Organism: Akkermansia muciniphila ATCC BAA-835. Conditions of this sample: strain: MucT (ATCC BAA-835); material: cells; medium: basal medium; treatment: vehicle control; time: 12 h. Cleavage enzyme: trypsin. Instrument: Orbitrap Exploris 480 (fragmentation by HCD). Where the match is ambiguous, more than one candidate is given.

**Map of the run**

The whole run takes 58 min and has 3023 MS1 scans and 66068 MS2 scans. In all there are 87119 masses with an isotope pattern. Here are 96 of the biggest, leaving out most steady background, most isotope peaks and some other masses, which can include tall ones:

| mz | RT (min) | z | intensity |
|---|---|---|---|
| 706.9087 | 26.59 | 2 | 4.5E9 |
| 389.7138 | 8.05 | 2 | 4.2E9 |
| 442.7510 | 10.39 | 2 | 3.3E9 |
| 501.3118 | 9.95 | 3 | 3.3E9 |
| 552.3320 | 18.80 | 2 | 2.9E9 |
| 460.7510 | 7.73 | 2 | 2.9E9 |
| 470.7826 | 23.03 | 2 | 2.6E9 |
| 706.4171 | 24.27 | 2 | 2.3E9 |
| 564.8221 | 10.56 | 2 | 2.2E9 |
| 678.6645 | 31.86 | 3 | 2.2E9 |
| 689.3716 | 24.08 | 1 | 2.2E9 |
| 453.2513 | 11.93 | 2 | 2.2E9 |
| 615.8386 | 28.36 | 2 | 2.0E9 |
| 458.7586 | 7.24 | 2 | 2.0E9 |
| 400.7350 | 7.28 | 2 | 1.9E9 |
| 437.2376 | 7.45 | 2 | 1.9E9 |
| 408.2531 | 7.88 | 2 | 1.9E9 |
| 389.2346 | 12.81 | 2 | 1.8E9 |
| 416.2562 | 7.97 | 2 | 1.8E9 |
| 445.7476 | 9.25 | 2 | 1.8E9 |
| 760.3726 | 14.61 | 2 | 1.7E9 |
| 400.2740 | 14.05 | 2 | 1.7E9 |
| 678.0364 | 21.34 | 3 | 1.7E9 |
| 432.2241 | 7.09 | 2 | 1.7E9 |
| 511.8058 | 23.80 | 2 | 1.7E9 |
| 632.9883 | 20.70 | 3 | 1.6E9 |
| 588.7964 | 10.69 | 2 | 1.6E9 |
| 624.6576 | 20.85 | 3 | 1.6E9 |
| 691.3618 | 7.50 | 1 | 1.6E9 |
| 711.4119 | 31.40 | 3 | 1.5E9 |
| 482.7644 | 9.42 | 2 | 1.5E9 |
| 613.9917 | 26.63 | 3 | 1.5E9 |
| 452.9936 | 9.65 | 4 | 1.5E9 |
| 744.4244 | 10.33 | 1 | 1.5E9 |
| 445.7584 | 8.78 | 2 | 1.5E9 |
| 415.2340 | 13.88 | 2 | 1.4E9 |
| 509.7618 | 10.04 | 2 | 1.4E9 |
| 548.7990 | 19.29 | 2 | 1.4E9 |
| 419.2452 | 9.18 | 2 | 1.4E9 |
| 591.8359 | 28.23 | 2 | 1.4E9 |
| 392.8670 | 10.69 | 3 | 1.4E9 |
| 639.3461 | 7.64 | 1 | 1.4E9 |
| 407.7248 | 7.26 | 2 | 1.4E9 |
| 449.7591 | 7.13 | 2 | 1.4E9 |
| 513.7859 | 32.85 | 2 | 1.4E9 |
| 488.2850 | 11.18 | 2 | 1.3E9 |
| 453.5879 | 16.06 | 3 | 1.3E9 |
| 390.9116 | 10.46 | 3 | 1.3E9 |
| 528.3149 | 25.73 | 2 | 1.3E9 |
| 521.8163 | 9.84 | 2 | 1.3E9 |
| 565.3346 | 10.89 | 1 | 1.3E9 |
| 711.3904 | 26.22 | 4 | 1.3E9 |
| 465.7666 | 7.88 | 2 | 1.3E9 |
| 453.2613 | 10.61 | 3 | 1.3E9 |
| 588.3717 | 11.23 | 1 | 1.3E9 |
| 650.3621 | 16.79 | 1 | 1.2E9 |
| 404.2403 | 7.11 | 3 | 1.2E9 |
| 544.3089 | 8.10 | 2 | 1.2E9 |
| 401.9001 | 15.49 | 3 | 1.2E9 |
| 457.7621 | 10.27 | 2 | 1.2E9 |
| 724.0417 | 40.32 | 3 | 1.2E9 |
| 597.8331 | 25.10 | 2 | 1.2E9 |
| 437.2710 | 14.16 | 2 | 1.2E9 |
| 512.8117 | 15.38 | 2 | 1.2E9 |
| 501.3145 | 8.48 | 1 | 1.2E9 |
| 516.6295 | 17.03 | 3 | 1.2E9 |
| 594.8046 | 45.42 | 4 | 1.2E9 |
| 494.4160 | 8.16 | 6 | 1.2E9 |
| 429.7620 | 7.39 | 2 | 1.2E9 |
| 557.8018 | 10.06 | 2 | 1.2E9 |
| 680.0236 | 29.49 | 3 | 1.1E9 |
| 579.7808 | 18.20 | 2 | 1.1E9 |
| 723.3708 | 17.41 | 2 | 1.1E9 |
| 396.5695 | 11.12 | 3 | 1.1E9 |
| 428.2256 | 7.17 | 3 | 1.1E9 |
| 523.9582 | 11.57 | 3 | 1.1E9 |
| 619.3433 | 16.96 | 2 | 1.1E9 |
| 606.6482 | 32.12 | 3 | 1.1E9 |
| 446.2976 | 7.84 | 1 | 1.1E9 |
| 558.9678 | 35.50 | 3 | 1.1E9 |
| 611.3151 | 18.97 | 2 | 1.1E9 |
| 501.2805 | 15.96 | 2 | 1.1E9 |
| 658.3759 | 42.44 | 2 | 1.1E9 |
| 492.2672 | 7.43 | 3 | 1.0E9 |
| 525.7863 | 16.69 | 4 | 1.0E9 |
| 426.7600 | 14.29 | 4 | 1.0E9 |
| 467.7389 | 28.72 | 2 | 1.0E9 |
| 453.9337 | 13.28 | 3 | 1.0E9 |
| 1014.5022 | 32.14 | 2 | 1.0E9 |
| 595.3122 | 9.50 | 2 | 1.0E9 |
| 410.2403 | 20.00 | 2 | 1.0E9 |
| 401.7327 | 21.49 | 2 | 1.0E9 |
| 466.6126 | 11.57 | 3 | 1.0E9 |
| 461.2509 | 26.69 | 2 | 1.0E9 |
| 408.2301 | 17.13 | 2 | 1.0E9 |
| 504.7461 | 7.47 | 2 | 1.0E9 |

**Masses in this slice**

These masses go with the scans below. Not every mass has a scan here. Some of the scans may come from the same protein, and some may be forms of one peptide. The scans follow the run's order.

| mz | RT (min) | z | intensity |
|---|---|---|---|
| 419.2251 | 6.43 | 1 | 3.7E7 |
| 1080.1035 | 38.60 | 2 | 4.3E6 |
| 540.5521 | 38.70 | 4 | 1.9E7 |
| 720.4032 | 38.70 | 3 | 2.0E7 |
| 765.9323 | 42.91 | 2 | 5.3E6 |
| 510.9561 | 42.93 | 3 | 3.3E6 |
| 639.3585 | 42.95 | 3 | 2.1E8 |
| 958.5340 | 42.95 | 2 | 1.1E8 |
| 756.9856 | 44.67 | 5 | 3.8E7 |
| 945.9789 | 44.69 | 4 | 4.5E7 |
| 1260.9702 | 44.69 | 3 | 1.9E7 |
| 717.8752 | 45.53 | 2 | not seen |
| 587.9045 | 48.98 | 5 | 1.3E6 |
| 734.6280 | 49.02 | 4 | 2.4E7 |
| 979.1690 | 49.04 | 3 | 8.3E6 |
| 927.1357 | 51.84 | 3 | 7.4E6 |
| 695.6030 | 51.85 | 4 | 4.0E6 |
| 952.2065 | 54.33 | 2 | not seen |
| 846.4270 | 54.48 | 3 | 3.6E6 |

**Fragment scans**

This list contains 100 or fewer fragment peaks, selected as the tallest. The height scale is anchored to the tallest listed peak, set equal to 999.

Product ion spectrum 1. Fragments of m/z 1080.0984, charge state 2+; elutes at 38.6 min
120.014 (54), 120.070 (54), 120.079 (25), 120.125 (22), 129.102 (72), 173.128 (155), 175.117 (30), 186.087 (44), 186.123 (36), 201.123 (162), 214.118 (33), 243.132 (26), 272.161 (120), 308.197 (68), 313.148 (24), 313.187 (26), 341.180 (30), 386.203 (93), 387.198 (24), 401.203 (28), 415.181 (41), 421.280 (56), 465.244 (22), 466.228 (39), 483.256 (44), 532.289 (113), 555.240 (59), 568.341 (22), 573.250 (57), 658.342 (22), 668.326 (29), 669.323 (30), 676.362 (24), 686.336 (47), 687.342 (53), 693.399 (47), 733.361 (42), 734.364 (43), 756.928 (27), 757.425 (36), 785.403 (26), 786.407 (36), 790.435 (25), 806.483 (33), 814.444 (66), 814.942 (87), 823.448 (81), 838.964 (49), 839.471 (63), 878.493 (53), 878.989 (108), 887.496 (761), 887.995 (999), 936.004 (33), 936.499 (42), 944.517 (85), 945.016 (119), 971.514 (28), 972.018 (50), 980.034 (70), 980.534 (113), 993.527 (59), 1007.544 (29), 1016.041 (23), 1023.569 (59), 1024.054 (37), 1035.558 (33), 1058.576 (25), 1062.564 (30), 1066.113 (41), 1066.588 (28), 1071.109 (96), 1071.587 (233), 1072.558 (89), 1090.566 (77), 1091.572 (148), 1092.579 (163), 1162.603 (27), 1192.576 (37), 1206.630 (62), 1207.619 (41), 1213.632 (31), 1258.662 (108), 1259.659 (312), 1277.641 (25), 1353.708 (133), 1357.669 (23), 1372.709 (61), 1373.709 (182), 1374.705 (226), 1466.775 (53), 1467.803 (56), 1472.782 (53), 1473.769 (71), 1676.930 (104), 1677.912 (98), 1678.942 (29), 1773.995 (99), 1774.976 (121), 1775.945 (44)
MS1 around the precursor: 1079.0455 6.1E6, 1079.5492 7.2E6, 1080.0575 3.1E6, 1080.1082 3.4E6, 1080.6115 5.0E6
What each peak is:
| m/z | ion |
|---|---|
| 993.53 | y(7) |
| 1092.58 | y(8) |
| 1206.63 | y(9) |
| 1353.71 | y(10) |
| 790.44 | y(12)(2+) |
| 1676.93 | y(13) |
| 838.96 | y(13)(2+) |
| 1774.00 | y(14) |
| 887.50 | y(14)(2+) |
| 944.52 | y(15)(2+) |
| 980.03 | y(16)(2+) |
| 201.12 | b(2) |
| 272.16 | b(3) |
| 386.20 | b(4) |
| 483.26 | b(5) |
| 693.40 | b(7) |
| 806.48 | b(8) |
| 1466.78 | b(13) |
| 129.10 | y(1)-18 |
| 878.49 | y(14)-18(2+) |
| 878.99 | y(14)-17(2+) |
| 936.00 | y(15)-17(2+) |
| 971.51 | y(16)-17(2+) |
| 465.24 | b(5)-18 |
| 466.23 | b(5)-17 |
| 676.36 | b(7)-17 |
| 173.13 | a(2) |
| 1071.59 | precursor-17(2+) |
| 308.20 | int(PPL) |
| 421.28 | int(PPLI) |
| 120.08 | Imm-F |
| 839.47 | y(13)(2+) M+1 |
| 888.00 | y(14)(2+) M+1 |
| 936.50 | y(15)-17(2+) M+1 |
| 945.02 | y(15)(2+) M+1 |
| 972.02 | y(16)-17(2+) M+1 |
| 980.53 | y(16)(2+) M+1 |
Candidates:
- TVANPPLIFNVNWFRKDK (prob. 0.99)
Protein: Phosphoenolpyruvate carboxykinase [GTP] (pckG, B2URF0)
Likely interfering peptide: SALEGDLVNPAPFISNPPYR, 2+, precursor 1079.06. Ions: y(1) 175.12, b(4) 401.20, y(4) 532.29, b(6) 573.25, b(7) 686.34, y(6) 733.36, b(8) 785.40, y(9) 1090.57, y(11) 1258.66, y(12) 1372.71

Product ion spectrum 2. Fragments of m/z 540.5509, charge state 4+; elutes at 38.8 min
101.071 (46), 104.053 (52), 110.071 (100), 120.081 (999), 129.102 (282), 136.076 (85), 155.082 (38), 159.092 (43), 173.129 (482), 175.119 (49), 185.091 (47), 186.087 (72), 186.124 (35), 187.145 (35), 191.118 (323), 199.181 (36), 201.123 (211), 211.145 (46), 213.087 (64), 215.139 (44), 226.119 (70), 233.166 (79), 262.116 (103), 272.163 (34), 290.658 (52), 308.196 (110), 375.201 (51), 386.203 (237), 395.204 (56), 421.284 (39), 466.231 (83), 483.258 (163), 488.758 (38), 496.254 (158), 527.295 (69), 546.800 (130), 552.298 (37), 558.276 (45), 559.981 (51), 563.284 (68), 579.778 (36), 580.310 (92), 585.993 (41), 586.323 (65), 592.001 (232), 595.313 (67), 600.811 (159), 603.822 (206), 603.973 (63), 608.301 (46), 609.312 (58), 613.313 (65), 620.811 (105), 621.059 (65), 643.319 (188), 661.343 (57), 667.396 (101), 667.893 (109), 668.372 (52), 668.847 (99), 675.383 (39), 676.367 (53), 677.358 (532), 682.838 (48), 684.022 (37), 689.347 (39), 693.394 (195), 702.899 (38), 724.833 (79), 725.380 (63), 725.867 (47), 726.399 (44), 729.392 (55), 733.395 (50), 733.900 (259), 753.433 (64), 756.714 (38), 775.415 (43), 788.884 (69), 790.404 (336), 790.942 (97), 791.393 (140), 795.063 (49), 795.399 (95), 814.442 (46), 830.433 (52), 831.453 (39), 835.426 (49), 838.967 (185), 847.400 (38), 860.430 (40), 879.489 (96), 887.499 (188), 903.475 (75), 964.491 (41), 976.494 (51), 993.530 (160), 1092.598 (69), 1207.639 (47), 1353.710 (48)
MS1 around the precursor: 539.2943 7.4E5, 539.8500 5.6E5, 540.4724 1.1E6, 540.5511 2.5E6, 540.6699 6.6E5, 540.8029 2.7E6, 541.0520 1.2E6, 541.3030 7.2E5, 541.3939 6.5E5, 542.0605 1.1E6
The same neutral mass as scan 1, at another charge and at about the same time. Shared peaks include that scan's b(4), b(5), b(7), y(7), y(8), y(10), y(13)(2+) and y(14)(2+).
What each peak is:
| m/z | ion |
|---|---|
| 879.49 | y(6) |
| 993.53 | y(7) |
| 1092.60 | y(8) |
| 546.80 | y(8)(2+) |
| 603.82 | y(9)(2+) |
| 1353.71 | y(10) |
| 677.36 | y(10)(2+) |
| 733.90 | y(11)(2+) |
| 527.30 | y(12)(3+) |
| 838.97 | y(13)(2+) |
| 887.50 | y(14)(2+) |
| 592.00 | y(14)(3+) |
| 201.12 | b(2) |
| 272.16 | b(3) |
| 386.20 | b(4) |
| 483.26 | b(5) |
| 580.31 | b(6) |
| 693.39 | b(7) |
| 129.10 | y(1)-18 |
| 976.49 | y(7)-17 |
| 488.76 | y(7)-17(2+) |
| 595.31 | y(9)-17(2+) |
| 668.85 | y(10)-17(2+) |
| 725.38 | y(11)-17(2+) |
| 466.23 | b(5)-17 |
| 563.28 | b(6)-17 |
| 675.38 | b(7)-18 |
| 676.37 | b(7)-17 |
| 173.13 | a(2) |
| 186.09 | int(AN) |
| 211.15 | int(PL) |
| 308.20 | int(PPL) |
| 375.20 | int(IFN) |
| 421.28 | int(PPLI) |
| 120.08 | Imm-F |
| 159.09 | Imm-W |
Candidates:
- TVANPPLIFNVNWFRKDK (prob. 0.99)
Protein: Phosphoenolpyruvate carboxykinase [GTP] (pckG, B2URF0)

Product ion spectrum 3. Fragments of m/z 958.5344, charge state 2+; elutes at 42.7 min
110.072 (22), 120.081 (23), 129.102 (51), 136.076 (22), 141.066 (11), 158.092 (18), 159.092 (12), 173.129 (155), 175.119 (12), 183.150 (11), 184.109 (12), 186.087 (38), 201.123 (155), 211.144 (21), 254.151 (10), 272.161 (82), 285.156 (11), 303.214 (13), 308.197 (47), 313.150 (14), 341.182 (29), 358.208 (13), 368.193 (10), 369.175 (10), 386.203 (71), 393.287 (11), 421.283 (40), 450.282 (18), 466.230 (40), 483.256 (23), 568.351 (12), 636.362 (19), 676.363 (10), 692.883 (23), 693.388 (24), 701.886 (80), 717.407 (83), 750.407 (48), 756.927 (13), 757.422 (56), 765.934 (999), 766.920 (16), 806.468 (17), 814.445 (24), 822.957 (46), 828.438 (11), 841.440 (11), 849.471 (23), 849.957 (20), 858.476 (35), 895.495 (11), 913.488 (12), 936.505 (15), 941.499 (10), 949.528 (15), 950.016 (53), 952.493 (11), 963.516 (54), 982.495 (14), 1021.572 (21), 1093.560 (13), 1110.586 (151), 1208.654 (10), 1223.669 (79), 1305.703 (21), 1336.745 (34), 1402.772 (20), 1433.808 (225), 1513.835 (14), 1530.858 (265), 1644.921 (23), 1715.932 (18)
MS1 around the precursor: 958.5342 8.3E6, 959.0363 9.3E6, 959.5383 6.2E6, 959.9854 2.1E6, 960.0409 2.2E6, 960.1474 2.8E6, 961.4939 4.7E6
Compared with scan 2, the neutral mass is about 243.12 Da lighter. The peaks in common include scan 2's b(2), b(3), b(4), b(5) and b(7). Shifted by that mass, divided by the ion's charge: that scan's y(6) to 636.36 (y(4) here), y(7) to 750.41 (y(5) here), y(8) to 849.47 (y(6) here), y(10) to 1110.59 (y(8) here), y(13)(2+) to 717.41 (y(11)(2+) here).
What each peak is:
| m/z | ion |
|---|---|
| 303.21 | y(2) |
| 450.28 | y(3) |
| 636.36 | y(4) |
| 750.41 | y(5) |
| 849.47 | y(6) |
| 963.52 | y(7) |
| 1110.59 | y(8) |
| 1223.67 | y(9) |
| 1336.75 | y(10) |
| 1433.81 | y(11) |
| 717.41 | y(11)(2+) |
| 1530.86 | y(12) |
| 765.93 | y(12)(2+) |
| 822.96 | y(13)(2+) |
| 1715.93 | y(14) |
| 858.48 | y(14)(2+) |
| 201.12 | b(2) |
| 272.16 | b(3) |
| 386.20 | b(4) |
| 483.26 | b(5) |
| 693.39 | b(7) |
| 129.10 | y(1)-18 |
| 1093.56 | y(8)-17 |
| 1513.84 | y(12)-17 |
| 757.42 | y(12)-17(2+) |
| 814.45 | y(13)-17(2+) |
| 849.96 | y(14)-17(2+) |
| 254.15 | b(3)-18 |
| 368.19 | b(4)-18 |
| 369.18 | b(4)-17 |
| 466.23 | b(5)-17 |
| 676.36 | b(7)-17 |
| 173.13 | a(2) |
| 358.21 | a(4) |
| 949.53 | precursor-18(2+) |
| 950.02 | precursor-17(2+) |
| 158.09 | int(AN-28) |
| 183.15 | int(PL-28) |
| 186.09 | int(AN) |
| 211.14 | int(PL) |
| 285.16 | int(VAN) |
| 308.20 | int(PPL) |
| 421.28 | int(PPLI) |
| 568.35 | int(PPLIF) |
| 120.08 | Imm-F |
| 159.09 | Imm-W |
Candidates:
- TVANPPLIFNVNWFRK (prob. 0.99)
Protein: Phosphoenolpyruvate carboxykinase [GTP] (pckG, B2URF0)

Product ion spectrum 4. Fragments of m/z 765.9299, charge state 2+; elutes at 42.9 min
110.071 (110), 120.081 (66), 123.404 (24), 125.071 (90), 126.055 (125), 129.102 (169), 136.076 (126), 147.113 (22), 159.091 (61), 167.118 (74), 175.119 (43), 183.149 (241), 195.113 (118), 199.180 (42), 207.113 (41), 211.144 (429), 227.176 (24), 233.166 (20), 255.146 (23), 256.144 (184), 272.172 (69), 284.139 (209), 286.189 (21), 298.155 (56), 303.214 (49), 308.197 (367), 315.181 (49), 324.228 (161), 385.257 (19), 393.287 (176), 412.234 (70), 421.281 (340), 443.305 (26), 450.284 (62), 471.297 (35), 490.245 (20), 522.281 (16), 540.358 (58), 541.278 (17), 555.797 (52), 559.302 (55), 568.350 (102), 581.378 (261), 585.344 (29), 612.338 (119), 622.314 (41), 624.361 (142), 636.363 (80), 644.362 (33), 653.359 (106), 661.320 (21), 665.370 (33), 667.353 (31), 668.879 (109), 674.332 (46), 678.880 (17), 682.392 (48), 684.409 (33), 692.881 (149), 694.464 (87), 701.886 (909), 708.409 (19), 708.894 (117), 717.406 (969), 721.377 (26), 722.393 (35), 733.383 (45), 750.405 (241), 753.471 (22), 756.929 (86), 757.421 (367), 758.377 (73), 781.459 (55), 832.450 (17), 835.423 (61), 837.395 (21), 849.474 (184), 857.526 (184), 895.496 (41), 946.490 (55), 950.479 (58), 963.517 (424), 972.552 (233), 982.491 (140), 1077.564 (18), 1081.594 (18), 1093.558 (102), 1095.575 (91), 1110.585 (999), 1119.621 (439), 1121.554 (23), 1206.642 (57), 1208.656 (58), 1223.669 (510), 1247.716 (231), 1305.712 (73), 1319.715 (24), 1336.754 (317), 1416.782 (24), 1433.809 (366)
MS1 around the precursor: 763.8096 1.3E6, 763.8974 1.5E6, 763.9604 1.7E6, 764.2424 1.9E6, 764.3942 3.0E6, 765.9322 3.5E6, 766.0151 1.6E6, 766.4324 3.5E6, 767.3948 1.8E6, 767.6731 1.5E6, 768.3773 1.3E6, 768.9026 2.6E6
Compared with scan 3, this peptide measures about 385.21 Da lighter. The peaks in common include scan 3's y(5), y(6), y(7), y(8), y(9), y(10), y(11) and y(11)(2+).
What each peak is:
| m/z | ion |
|---|---|
| 147.11 | y(1) |
| 303.21 | y(2) |
| 450.28 | y(3) |
| 636.36 | y(4) |
| 750.41 | y(5) |
| 849.47 | y(6) |
| 963.52 | y(7) |
| 1110.59 | y(8) |
| 555.80 | y(8)(2+) |
| 1223.67 | y(9) |
| 612.34 | y(9)(2+) |
| 1336.75 | y(10) |
| 668.88 | y(10)(2+) |
| 1433.81 | y(11) |
| 717.41 | y(11)(2+) |
| 195.11 | b(2) |
| 308.20 | b(3) |
| 421.28 | b(4) |
| 568.35 | b(5) |
| 682.39 | b(6) |
| 781.46 | b(7) |
| 895.50 | b(8) |
| 692.88 | b(11)(2+) |
| 129.10 | y(1)-18 |
| 286.19 | y(2)-17 |
| 733.38 | y(5)-17 |
| 832.45 | y(6)-17 |
| 946.49 | y(7)-17 |
| 1093.56 | y(8)-17 |
| 1206.64 | y(9)-17 |
| 1319.72 | y(10)-17 |
| 1416.78 | y(11)-17 |
| 708.89 | y(11)-17(2+) |
| 665.37 | b(6)-17 |
| 167.12 | a(2) |
| 393.29 | a(4) |
| 540.36 | a(5) |
| 753.47 | a(7) |
| 756.93 | precursor-18(2+) |
| 757.42 | precursor-17(2+) |
| 183.15 | int(PL-28) |
| 199.18 | int(LI-28) |
| 211.14 | int(PL) |
| 227.18 | int(LI) |
| 324.23 | int(PLI) |
| 471.30 | int(PLIF) |
| 585.34 | int(PLIFN) |
| 684.41 | int(PLIFNV) |
| 120.08 | Imm-F |
| 159.09 | Imm-W |
Candidates:
- PPLIFNVNWFRK (prob. 0.99)
Protein: Phosphoenolpyruvate carboxykinase [GTP] (pckG, B2URF0)

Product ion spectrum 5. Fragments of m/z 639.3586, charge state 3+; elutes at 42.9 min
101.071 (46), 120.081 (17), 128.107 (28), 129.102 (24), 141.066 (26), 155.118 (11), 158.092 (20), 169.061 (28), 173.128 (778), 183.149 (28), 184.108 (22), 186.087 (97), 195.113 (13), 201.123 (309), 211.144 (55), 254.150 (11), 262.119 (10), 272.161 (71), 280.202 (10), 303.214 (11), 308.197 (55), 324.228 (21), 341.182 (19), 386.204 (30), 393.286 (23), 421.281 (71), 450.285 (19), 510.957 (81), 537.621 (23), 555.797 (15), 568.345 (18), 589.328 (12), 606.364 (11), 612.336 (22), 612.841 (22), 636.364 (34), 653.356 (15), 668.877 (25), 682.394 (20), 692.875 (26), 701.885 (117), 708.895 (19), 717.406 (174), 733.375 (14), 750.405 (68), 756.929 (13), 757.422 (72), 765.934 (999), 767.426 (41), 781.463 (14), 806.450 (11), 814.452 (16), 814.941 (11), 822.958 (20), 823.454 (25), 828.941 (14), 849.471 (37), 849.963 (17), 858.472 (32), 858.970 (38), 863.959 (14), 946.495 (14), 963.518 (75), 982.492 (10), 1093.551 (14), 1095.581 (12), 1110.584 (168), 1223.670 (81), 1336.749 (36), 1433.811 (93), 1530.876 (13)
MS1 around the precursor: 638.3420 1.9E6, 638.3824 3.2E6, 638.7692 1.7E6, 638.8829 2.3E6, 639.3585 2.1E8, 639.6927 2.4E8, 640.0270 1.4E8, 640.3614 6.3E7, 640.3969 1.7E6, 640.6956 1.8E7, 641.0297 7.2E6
The same neutral mass as scan 3, at another charge and at about the same time. Recurring here: scan 3's y(9), y(10), y(11), y(11)(2+), y(12), y(12)(2+), y(13)(2+) and y(14)(2+).
What each peak is:
| m/z | ion |
|---|---|
| 303.21 | y(2) |
| 450.29 | y(3) |
| 636.36 | y(4) |
| 750.41 | y(5) |
| 849.47 | y(6) |
| 963.52 | y(7) |
| 1110.58 | y(8) |
| 555.80 | y(8)(2+) |
| 1223.67 | y(9) |
| 612.34 | y(9)(2+) |
| 1336.75 | y(10) |
| 668.88 | y(10)(2+) |
| 1433.81 | y(11) |
| 717.41 | y(11)(2+) |
| 1530.88 | y(12) |
| 765.93 | y(12)(2+) |
| 822.96 | y(13)(2+) |
| 858.47 | y(14)(2+) |
| 201.12 | b(2) |
| 272.16 | b(3) |
| 386.20 | b(4) |
| 129.10 | y(1)-18 |
| 733.38 | y(5)-17 |
| 946.50 | y(7)-17 |
| 1093.55 | y(8)-17 |
| 708.90 | y(11)-17(2+) |
| 757.42 | y(12)-17(2+) |
| 814.45 | y(13)-17(2+) |
| 849.96 | y(14)-17(2+) |
| 254.15 | b(3)-18 |
| 173.13 | a(2) |
| 158.09 | int(AN-28) |
| 183.15 | int(PL-28) |
| 186.09 | int(AN) |
| 195.11 | int(PP) |
| 211.14 | int(PL) |
| 262.12 | int(FN) |
| 308.20 | int(PPL) |
| 324.23 | int(PLI) |
| 421.28 | int(PPLI) |
| 568.35 | int(PPLIF) |
| 682.39 | int(PPLIFN) |
| 120.08 | Imm-F |
| 612.84 | y(9)(2+) M+1 |
| 823.45 | y(13)(2+) M+1 |
| 858.97 | y(14)(2+) M+1 |
Candidates:
- TVANPPLIFNVNWFRK (prob. 0.99)
Protein: Phosphoenolpyruvate carboxykinase [GTP] (pckG, B2URF0)

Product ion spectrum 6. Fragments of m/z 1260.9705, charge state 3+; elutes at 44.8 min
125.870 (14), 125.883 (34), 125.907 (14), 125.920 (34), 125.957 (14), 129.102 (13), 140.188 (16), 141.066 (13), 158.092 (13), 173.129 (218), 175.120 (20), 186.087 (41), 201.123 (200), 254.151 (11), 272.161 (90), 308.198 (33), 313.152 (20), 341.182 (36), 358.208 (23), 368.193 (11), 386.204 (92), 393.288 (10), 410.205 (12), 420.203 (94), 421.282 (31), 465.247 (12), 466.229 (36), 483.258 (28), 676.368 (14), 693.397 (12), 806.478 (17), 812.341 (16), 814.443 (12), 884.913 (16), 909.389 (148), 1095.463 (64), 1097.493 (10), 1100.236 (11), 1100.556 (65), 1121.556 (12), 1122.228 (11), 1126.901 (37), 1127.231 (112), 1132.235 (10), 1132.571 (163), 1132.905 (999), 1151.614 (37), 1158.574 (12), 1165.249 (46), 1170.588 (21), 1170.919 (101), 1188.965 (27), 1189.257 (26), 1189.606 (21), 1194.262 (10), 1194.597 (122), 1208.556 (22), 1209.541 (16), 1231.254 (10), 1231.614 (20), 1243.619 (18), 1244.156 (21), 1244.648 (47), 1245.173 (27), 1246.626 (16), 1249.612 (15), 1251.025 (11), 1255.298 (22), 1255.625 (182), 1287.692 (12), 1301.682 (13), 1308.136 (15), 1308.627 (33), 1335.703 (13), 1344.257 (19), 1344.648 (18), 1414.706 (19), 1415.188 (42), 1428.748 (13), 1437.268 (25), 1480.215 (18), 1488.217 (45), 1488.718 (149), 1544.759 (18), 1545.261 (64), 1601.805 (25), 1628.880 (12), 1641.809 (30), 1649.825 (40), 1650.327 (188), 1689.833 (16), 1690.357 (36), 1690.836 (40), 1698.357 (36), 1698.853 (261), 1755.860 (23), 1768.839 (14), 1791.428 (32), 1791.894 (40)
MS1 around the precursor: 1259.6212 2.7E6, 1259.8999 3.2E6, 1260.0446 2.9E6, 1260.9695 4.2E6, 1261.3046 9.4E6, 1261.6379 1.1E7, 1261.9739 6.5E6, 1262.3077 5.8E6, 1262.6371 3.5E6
Against scan 1, the neutral mass is about 1621.71 Da heavier. Shared peaks include scan 1's b(2), b(3), b(4), b(5), b(7) and b(8). Shifted by that mass, divided by the ion's charge: that scan's y(13)(2+) to 1649.83 (y(27)(2+) here), y(14)(2+) to 1698.36 (y(28)(2+) here).
What each peak is:
| m/z | ion |
|---|---|
| 175.12 | y(1) |
| 420.20 | y(3) |
| 812.34 | y(7) |
| 909.39 | y(8) |
| 1095.46 | y(9) |
| 1208.56 | y(10) |
| 1768.84 | y(15) |
| 884.91 | y(15)(2+) |
| 1308.14 | y(21)(2+) |
| 1488.22 | y(24)(2+) |
| 1544.76 | y(25)(2+) |
| 1649.83 | y(27)(2+) |
| 1698.36 | y(28)(2+) |
| 1170.59 | y(29)(3+) |
| 1194.26 | y(30)(3+) |
| 201.12 | b(2) |
| 272.16 | b(3) |
| 386.20 | b(4) |
| 483.26 | b(5) |
| 693.40 | b(7) |
| 806.48 | b(8) |
| 158.09 | y(1)-17 |
| 1689.83 | y(28)-17(2+) |
| 254.15 | b(3)-18 |
| 368.19 | b(4)-18 |
| 465.25 | b(5)-18 |
| 466.23 | b(5)-17 |
| 676.37 | b(7)-17 |
| 173.13 | a(2) |
| 358.21 | a(4) |
| 1255.30 | precursor-17(3+) |
| 308.20 | int(PPL) |
| 421.28 | int(PPLI) |
| 1308.63 | y(21)(2+) M+1 |
| 1488.72 | y(24)(2+) M+1 |
| 1545.26 | y(25)(2+) M+1 |
Candidates:
- TVANPPLIFNVNWFRKDKNGNFIWPGYGDNMR (prob. 0.90)
Protein: Phosphoenolpyruvate carboxykinase [GTP] (pckG, B2URF0)

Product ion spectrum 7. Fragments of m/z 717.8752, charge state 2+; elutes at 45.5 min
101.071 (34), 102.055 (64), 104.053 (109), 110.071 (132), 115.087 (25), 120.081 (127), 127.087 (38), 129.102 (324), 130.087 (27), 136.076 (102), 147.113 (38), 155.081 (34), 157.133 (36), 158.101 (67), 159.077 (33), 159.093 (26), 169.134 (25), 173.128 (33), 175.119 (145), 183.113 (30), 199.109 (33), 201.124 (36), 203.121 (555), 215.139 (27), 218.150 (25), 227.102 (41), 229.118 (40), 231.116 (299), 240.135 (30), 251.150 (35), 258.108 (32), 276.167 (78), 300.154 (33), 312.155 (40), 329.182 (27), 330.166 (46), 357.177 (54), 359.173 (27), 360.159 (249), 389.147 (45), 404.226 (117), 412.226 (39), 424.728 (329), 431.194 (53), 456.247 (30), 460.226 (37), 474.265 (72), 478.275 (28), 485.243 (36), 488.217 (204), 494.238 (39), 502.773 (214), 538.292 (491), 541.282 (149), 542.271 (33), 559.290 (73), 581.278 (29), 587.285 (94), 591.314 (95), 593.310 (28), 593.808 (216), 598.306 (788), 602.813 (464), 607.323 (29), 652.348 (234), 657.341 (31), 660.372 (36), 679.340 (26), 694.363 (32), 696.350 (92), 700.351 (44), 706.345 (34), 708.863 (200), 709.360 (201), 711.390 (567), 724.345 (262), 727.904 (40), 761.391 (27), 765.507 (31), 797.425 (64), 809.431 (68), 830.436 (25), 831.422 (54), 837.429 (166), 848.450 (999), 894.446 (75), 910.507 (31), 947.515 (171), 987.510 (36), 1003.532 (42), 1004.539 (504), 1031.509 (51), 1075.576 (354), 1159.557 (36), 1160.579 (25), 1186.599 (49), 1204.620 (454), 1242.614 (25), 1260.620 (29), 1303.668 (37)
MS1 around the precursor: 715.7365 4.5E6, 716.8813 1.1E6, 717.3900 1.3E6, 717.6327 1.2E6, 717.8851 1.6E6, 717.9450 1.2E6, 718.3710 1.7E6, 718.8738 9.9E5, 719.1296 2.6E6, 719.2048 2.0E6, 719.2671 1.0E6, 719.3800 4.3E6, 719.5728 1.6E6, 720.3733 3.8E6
What each peak is: none made
Candidates: not identified

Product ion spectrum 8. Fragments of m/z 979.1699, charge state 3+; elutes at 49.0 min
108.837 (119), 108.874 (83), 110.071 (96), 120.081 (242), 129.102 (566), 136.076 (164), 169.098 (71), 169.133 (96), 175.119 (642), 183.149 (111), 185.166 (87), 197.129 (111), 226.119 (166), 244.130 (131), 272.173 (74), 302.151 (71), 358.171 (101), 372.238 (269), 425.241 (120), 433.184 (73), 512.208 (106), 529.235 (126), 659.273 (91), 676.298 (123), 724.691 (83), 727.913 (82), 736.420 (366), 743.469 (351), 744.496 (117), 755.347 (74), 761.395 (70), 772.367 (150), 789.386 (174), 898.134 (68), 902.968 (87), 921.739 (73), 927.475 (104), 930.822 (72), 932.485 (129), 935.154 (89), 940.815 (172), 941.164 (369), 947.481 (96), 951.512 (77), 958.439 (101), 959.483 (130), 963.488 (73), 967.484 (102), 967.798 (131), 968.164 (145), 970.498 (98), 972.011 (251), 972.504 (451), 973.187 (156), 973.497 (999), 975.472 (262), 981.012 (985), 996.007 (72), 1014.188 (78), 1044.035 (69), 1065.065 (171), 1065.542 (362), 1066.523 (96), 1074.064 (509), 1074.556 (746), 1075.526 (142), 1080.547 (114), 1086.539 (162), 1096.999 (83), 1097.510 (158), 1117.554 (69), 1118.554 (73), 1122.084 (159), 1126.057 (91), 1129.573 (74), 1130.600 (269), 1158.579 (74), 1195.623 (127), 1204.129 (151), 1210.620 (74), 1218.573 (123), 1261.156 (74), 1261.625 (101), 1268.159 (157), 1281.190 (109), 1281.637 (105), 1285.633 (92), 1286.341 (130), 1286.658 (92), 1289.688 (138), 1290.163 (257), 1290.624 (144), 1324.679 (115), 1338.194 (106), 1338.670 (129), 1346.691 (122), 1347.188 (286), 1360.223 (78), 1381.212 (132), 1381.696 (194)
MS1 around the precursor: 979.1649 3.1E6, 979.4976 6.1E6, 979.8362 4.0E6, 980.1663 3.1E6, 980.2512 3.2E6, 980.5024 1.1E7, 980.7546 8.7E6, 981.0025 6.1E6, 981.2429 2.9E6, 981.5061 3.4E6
What each peak is:
| m/z | ion |
|---|---|
| 175.12 | y(1) |
| 743.47 | y(5) |
| 372.24 | y(5)(2+) |
| 736.42 | y(11)(2+) |
| 932.49 | y(15)(2+) |
| 981.01 | y(16)(2+) |
| 1074.06 | y(17)(2+) |
| 1130.60 | y(18)(2+) |
| 1204.13 | y(19)(2+) |
| 1261.16 | y(20)(2+) |
| 1346.69 | y(22)(2+) |
| 244.13 | b(2) |
| 358.17 | b(3) |
| 529.24 | b(5) |
| 676.30 | b(6) |
| 789.39 | b(7) |
| 975.47 | b(8) |
| 1097.00 | b(19)(2+) |
| 1381.21 | b(23)(2+) |
| 727.91 | y(11)-17(2+) |
| 972.01 | y(16)-18(2+) |
| 972.50 | y(16)-17(2+) |
| 1065.07 | y(17)-18(2+) |
| 1065.54 | y(17)-17(2+) |
| 1122.08 | y(18)-17(2+) |
| 1195.62 | y(19)-17(2+) |
| 1338.19 | y(22)-17(2+) |
| 226.12 | b(2)-18 |
| 512.21 | b(5)-17 |
| 659.27 | b(6)-17 |
| 772.37 | b(7)-17 |
| 958.44 | b(8)-17 |
| 761.40 | a(7) |
| 973.50 | precursor-17(3+) |
| 433.18 | int(NGNF) |
| 120.08 | Imm-F |
| 136.08 | Imm-Y |
| 1097.51 | b(19)(2+) M+1 |
| 1347.19 | y(22)(2+) M+1 |
Candidates:
- DKNGNFIWPGYGDNMRVLDWILRR (prob. 0.90)
Protein: Phosphoenolpyruvate carboxykinase [GTP] (pckG, B2URF0)

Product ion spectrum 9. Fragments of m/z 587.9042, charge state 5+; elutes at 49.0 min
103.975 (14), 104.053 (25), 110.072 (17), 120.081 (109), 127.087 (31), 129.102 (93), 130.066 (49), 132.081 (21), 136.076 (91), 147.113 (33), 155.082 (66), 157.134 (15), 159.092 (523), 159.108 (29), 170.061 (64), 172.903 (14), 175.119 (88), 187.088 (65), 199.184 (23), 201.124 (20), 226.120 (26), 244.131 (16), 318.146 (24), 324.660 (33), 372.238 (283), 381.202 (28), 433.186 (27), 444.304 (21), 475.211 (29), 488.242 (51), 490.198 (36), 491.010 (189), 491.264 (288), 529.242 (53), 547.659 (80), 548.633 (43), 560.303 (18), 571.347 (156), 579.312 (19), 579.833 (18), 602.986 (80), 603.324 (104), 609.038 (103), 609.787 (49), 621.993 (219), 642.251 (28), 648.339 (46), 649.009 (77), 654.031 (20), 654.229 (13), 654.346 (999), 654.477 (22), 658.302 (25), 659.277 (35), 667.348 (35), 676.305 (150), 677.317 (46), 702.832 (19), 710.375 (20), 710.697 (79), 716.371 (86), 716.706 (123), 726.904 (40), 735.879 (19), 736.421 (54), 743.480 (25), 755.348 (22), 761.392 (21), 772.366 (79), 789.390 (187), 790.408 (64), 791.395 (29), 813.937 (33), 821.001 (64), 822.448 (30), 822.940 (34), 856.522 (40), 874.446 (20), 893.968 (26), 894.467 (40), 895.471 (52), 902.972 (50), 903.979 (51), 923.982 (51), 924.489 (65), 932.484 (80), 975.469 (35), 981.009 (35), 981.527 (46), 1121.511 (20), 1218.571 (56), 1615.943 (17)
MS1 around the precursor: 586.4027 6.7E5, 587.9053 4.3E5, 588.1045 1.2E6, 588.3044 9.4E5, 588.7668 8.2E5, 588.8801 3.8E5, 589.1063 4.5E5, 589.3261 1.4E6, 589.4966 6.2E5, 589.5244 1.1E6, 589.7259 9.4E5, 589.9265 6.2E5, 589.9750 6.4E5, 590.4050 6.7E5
The same neutral mass as scan 8, at another charge and at about the same time. Recurring here: that scan's b(6), b(7), b(8), y(1), y(5)(2+), y(11)(2+), y(15)(2+) and y(16)(2+).
What each peak is:
| m/z | ion |
|---|---|
| 175.12 | y(1) |
| 444.30 | y(3) |
| 372.24 | y(5)(2+) |
| 736.42 | y(11)(2+) |
| 822.45 | y(13)(2+) |
| 548.63 | y(13)(3+) |
| 903.98 | y(14)(2+) |
| 602.99 | y(14)(3+) |
| 932.48 | y(15)(2+) |
| 621.99 | y(15)(3+) |
| 981.01 | y(16)(2+) |
| 654.35 | y(16)(3+) |
| 716.37 | y(17)(3+) |
| 244.13 | b(2) |
| 529.24 | b(5) |
| 676.31 | b(6) |
| 789.39 | b(7) |
| 975.47 | b(8) |
| 488.24 | b(8)(2+) |
| 813.94 | y(13)-17(2+) |
| 895.47 | y(14)-17(2+) |
| 923.98 | y(15)-17(2+) |
| 226.12 | b(2)-18 |
| 659.28 | b(6)-17 |
| 772.37 | b(7)-17 |
| 761.39 | a(7) |
| 127.09 | int(PG-28) |
| 155.08 | int(PG) |
| 318.15 | int(PGY) |
| 433.19 | int(NGNF) |
| 490.20 | int(PGYGD) |
| 104.05 | Imm-M |
| 120.08 | Imm-F |
| 136.08 | Imm-Y |
| 159.09 | Imm-W |
| 603.32 | y(14)(3+) M+1 |
| 716.71 | y(17)(3+) M+1 |
| 924.49 | y(15)-17(2+) M+1 |
Candidates:
- DKNGNFIWPGYGDNMRVLDWILRR (prob. 0.99)
Protein: Phosphoenolpyruvate carboxykinase [GTP] (pckG, B2URF0)

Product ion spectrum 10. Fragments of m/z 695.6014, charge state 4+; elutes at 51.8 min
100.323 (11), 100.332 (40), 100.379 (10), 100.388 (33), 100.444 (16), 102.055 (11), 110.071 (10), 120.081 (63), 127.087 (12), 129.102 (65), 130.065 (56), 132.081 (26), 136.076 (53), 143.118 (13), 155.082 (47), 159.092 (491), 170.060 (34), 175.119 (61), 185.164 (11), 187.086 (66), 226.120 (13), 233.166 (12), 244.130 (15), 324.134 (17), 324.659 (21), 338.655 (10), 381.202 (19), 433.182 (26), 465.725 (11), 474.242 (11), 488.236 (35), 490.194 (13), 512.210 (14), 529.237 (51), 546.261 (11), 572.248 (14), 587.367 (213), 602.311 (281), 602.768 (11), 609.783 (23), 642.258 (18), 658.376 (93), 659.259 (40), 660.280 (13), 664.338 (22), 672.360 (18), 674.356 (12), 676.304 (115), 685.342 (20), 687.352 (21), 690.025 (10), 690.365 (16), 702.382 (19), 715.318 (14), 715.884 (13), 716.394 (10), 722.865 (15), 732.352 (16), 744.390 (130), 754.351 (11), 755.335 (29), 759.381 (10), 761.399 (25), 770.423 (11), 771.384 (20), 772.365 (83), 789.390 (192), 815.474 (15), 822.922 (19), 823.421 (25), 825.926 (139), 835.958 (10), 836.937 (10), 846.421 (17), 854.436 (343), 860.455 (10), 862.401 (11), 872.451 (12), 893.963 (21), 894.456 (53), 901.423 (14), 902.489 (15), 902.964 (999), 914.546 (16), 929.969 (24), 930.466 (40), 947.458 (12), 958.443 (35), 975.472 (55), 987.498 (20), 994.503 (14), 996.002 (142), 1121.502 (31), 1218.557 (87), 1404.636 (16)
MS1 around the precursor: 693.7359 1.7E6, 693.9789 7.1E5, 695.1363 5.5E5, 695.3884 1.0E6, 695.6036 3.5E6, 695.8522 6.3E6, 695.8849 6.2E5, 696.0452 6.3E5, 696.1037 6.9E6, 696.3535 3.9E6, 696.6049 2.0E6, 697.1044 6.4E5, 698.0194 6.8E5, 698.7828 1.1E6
Against scan 9, the neutral mass is about 156.11 Da lighter. The peaks in common include scan 9's b(2), b(5), b(6), b(7), b(8), b(8)(2+) and y(1). Moved by the same mass, divided by the ion's charge: that scan's y(11)(2+) to 658.38 (y(10)(2+) here), y(13)(2+) to 744.39 (y(12)(2+) here), y(14)(2+) to 825.93 (y(13)(2+) here), y(15)(2+) to 854.44 (y(14)(2+) here), y(16)(2+) to 902.96 (y(15)(2+) here).
What each peak is:
| m/z | ion |
|---|---|
| 175.12 | y(1) |
| 587.37 | y(4) |
| 815.47 | y(6) |
| 914.55 | y(7) |
| 658.38 | y(10)(2+) |
| 715.88 | y(11)(2+) |
| 744.39 | y(12)(2+) |
| 825.93 | y(13)(2+) |
| 854.44 | y(14)(2+) |
| 902.96 | y(15)(2+) |
| 602.31 | y(15)(3+) |
| 996.00 | y(16)(2+) |
| 664.34 | y(16)(3+) |
| 244.13 | b(2) |
| 529.24 | b(5) |
| 676.30 | b(6) |
| 338.66 | b(6)(2+) |
| 789.39 | b(7) |
| 975.47 | b(8) |
| 488.24 | b(8)(2+) |
| 893.96 | y(15)-18(2+) |
| 894.46 | y(15)-17(2+) |
| 987.50 | y(16)-17(2+) |
| 226.12 | b(2)-18 |
| 512.21 | b(5)-17 |
| 771.38 | b(7)-18 |
| 772.37 | b(7)-17 |
| 958.44 | b(8)-17 |
| 761.40 | a(7) |
| 127.09 | int(PG-28) |
| 155.08 | int(PG) |
| 433.18 | int(NGNF) |
| 490.19 | int(PGYGD) |
| 120.08 | Imm-F |
| 136.08 | Imm-Y |
| 159.09 | Imm-W |
Candidates:
- DKNGNFIWPGYGDNMRVLDWILR (prob. 0.98)
Protein: Phosphoenolpyruvate carboxykinase [GTP] (pckG, B2URF0)

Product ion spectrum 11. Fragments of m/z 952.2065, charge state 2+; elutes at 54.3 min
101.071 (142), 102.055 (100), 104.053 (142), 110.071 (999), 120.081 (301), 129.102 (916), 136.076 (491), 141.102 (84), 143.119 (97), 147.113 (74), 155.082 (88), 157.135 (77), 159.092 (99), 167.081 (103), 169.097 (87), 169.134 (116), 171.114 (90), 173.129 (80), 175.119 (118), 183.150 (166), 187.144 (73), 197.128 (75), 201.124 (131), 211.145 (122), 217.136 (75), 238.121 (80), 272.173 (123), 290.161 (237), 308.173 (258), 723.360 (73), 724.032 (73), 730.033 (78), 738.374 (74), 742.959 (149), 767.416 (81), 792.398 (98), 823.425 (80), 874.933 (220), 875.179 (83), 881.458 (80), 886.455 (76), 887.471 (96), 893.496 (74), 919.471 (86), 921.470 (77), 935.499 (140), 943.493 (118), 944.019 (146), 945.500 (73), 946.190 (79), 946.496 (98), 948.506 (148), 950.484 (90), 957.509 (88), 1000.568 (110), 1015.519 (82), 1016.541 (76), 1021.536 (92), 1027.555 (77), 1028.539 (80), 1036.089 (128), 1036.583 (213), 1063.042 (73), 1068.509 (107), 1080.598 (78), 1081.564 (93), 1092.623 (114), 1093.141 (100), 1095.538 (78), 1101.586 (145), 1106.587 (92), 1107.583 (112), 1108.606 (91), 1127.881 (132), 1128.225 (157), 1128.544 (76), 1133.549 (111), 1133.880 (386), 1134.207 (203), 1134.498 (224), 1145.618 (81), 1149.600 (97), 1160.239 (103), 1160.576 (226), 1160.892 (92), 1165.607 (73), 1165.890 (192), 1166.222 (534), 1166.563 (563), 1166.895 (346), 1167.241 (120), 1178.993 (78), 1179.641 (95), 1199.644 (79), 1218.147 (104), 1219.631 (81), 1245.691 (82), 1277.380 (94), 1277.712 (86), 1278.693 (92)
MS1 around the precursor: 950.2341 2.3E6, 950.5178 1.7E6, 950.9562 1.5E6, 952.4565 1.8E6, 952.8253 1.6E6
What each peak is: none made
Candidates: no reliable match

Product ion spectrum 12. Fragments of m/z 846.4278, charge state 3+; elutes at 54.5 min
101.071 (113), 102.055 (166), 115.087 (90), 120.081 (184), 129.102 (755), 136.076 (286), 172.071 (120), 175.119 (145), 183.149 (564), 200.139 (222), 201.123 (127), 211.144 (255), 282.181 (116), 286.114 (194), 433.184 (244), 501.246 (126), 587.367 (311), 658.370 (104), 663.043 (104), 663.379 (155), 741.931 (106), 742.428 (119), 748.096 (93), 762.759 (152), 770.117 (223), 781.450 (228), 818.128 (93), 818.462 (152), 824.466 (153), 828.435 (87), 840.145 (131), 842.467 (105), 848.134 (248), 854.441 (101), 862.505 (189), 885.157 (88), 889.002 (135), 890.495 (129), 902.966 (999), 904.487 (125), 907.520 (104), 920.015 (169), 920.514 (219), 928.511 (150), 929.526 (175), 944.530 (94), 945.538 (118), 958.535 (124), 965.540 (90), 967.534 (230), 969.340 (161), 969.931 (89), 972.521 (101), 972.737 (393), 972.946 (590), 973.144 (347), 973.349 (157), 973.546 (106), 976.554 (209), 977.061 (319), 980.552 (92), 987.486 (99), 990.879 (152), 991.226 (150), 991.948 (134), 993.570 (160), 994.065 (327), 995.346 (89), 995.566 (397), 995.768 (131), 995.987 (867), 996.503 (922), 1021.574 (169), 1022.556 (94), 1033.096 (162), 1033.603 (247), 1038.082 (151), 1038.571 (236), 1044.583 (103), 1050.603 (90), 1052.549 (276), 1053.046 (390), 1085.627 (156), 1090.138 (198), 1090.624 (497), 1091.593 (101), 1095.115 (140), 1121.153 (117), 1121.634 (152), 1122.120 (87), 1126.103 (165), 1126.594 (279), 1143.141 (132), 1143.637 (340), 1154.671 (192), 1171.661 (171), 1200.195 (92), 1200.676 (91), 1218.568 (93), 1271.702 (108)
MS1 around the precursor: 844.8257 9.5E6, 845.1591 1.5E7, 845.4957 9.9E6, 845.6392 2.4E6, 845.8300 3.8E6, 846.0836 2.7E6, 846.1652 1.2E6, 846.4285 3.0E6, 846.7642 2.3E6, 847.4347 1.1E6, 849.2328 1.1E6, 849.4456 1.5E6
What each peak is:
| m/z | ion |
|---|---|
| 175.12 | y(1) |
| 587.37 | y(4) |
| 658.37 | y(10)(2+) |
| 854.44 | y(14)(2+) |
| 902.97 | y(15)(2+) |
| 995.99 | y(16)(2+) |
| 1052.55 | y(17)(2+) |
| 172.07 | b(2) |
| 286.11 | b(3) |
| 433.18 | b(4) |
| 987.49 | y(16)-17(2+) |
| 120.08 | Imm-F |
| 136.08 | Imm-Y |
| 1053.05 | y(17)(2+) M+1 |
Candidates:
- NGNFIWPGYGDNMRVLDWILR at M+1 (prob. 0.90)
Protein: Phosphoenolpyruvate carboxykinase [GTP] (pckG, B2URF0)

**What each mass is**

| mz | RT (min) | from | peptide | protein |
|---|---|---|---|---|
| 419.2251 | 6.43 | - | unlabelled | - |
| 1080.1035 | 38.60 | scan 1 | TVANPPLIFNVNWFRKDK | pckG |
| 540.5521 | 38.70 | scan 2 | TVANPPLIFNVNWFRKDK | pckG |
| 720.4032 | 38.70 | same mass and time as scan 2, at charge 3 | TVANPPLIFNVNWFRKDK | pckG |
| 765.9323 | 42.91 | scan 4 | PPLIFNVNWFRK | pckG |
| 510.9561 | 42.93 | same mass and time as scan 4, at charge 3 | PPLIFNVNWFRK | pckG |
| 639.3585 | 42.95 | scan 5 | TVANPPLIFNVNWFRK | pckG |
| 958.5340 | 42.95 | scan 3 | TVANPPLIFNVNWFRK | pckG |
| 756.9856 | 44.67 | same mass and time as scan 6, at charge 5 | TVANPPLIFNVNWFRKDKNGNFIWPGYGDNMR | pckG |
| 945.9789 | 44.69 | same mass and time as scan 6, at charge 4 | TVANPPLIFNVNWFRKDKNGNFIWPGYGDNMR | pckG |
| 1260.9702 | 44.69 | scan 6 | TVANPPLIFNVNWFRKDKNGNFIWPGYGDNMR | pckG |
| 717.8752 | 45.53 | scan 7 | unlabelled | - |
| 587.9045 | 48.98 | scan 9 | DKNGNFIWPGYGDNMRVLDWILRR | pckG |
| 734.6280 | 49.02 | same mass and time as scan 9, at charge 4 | DKNGNFIWPGYGDNMRVLDWILRR | pckG |
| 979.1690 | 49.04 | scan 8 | DKNGNFIWPGYGDNMRVLDWILRR | pckG |
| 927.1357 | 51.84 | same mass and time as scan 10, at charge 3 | DKNGNFIWPGYGDNMRVLDWILR | pckG |
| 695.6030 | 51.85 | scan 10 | DKNGNFIWPGYGDNMRVLDWILR | pckG |
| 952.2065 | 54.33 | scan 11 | unlabelled | - |
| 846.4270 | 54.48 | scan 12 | NGNFIWPGYGDNMRVLDWILR at M+1 | pckG |

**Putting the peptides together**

- Scans 1, 2, 3, 4, 5, 6, 8, 9, 10 and 12: 7 peptides of Phosphoenolpyruvate carboxykinase [GTP] (pckG, B2URF0). These scans cover residues 491-530 of its 608 residues.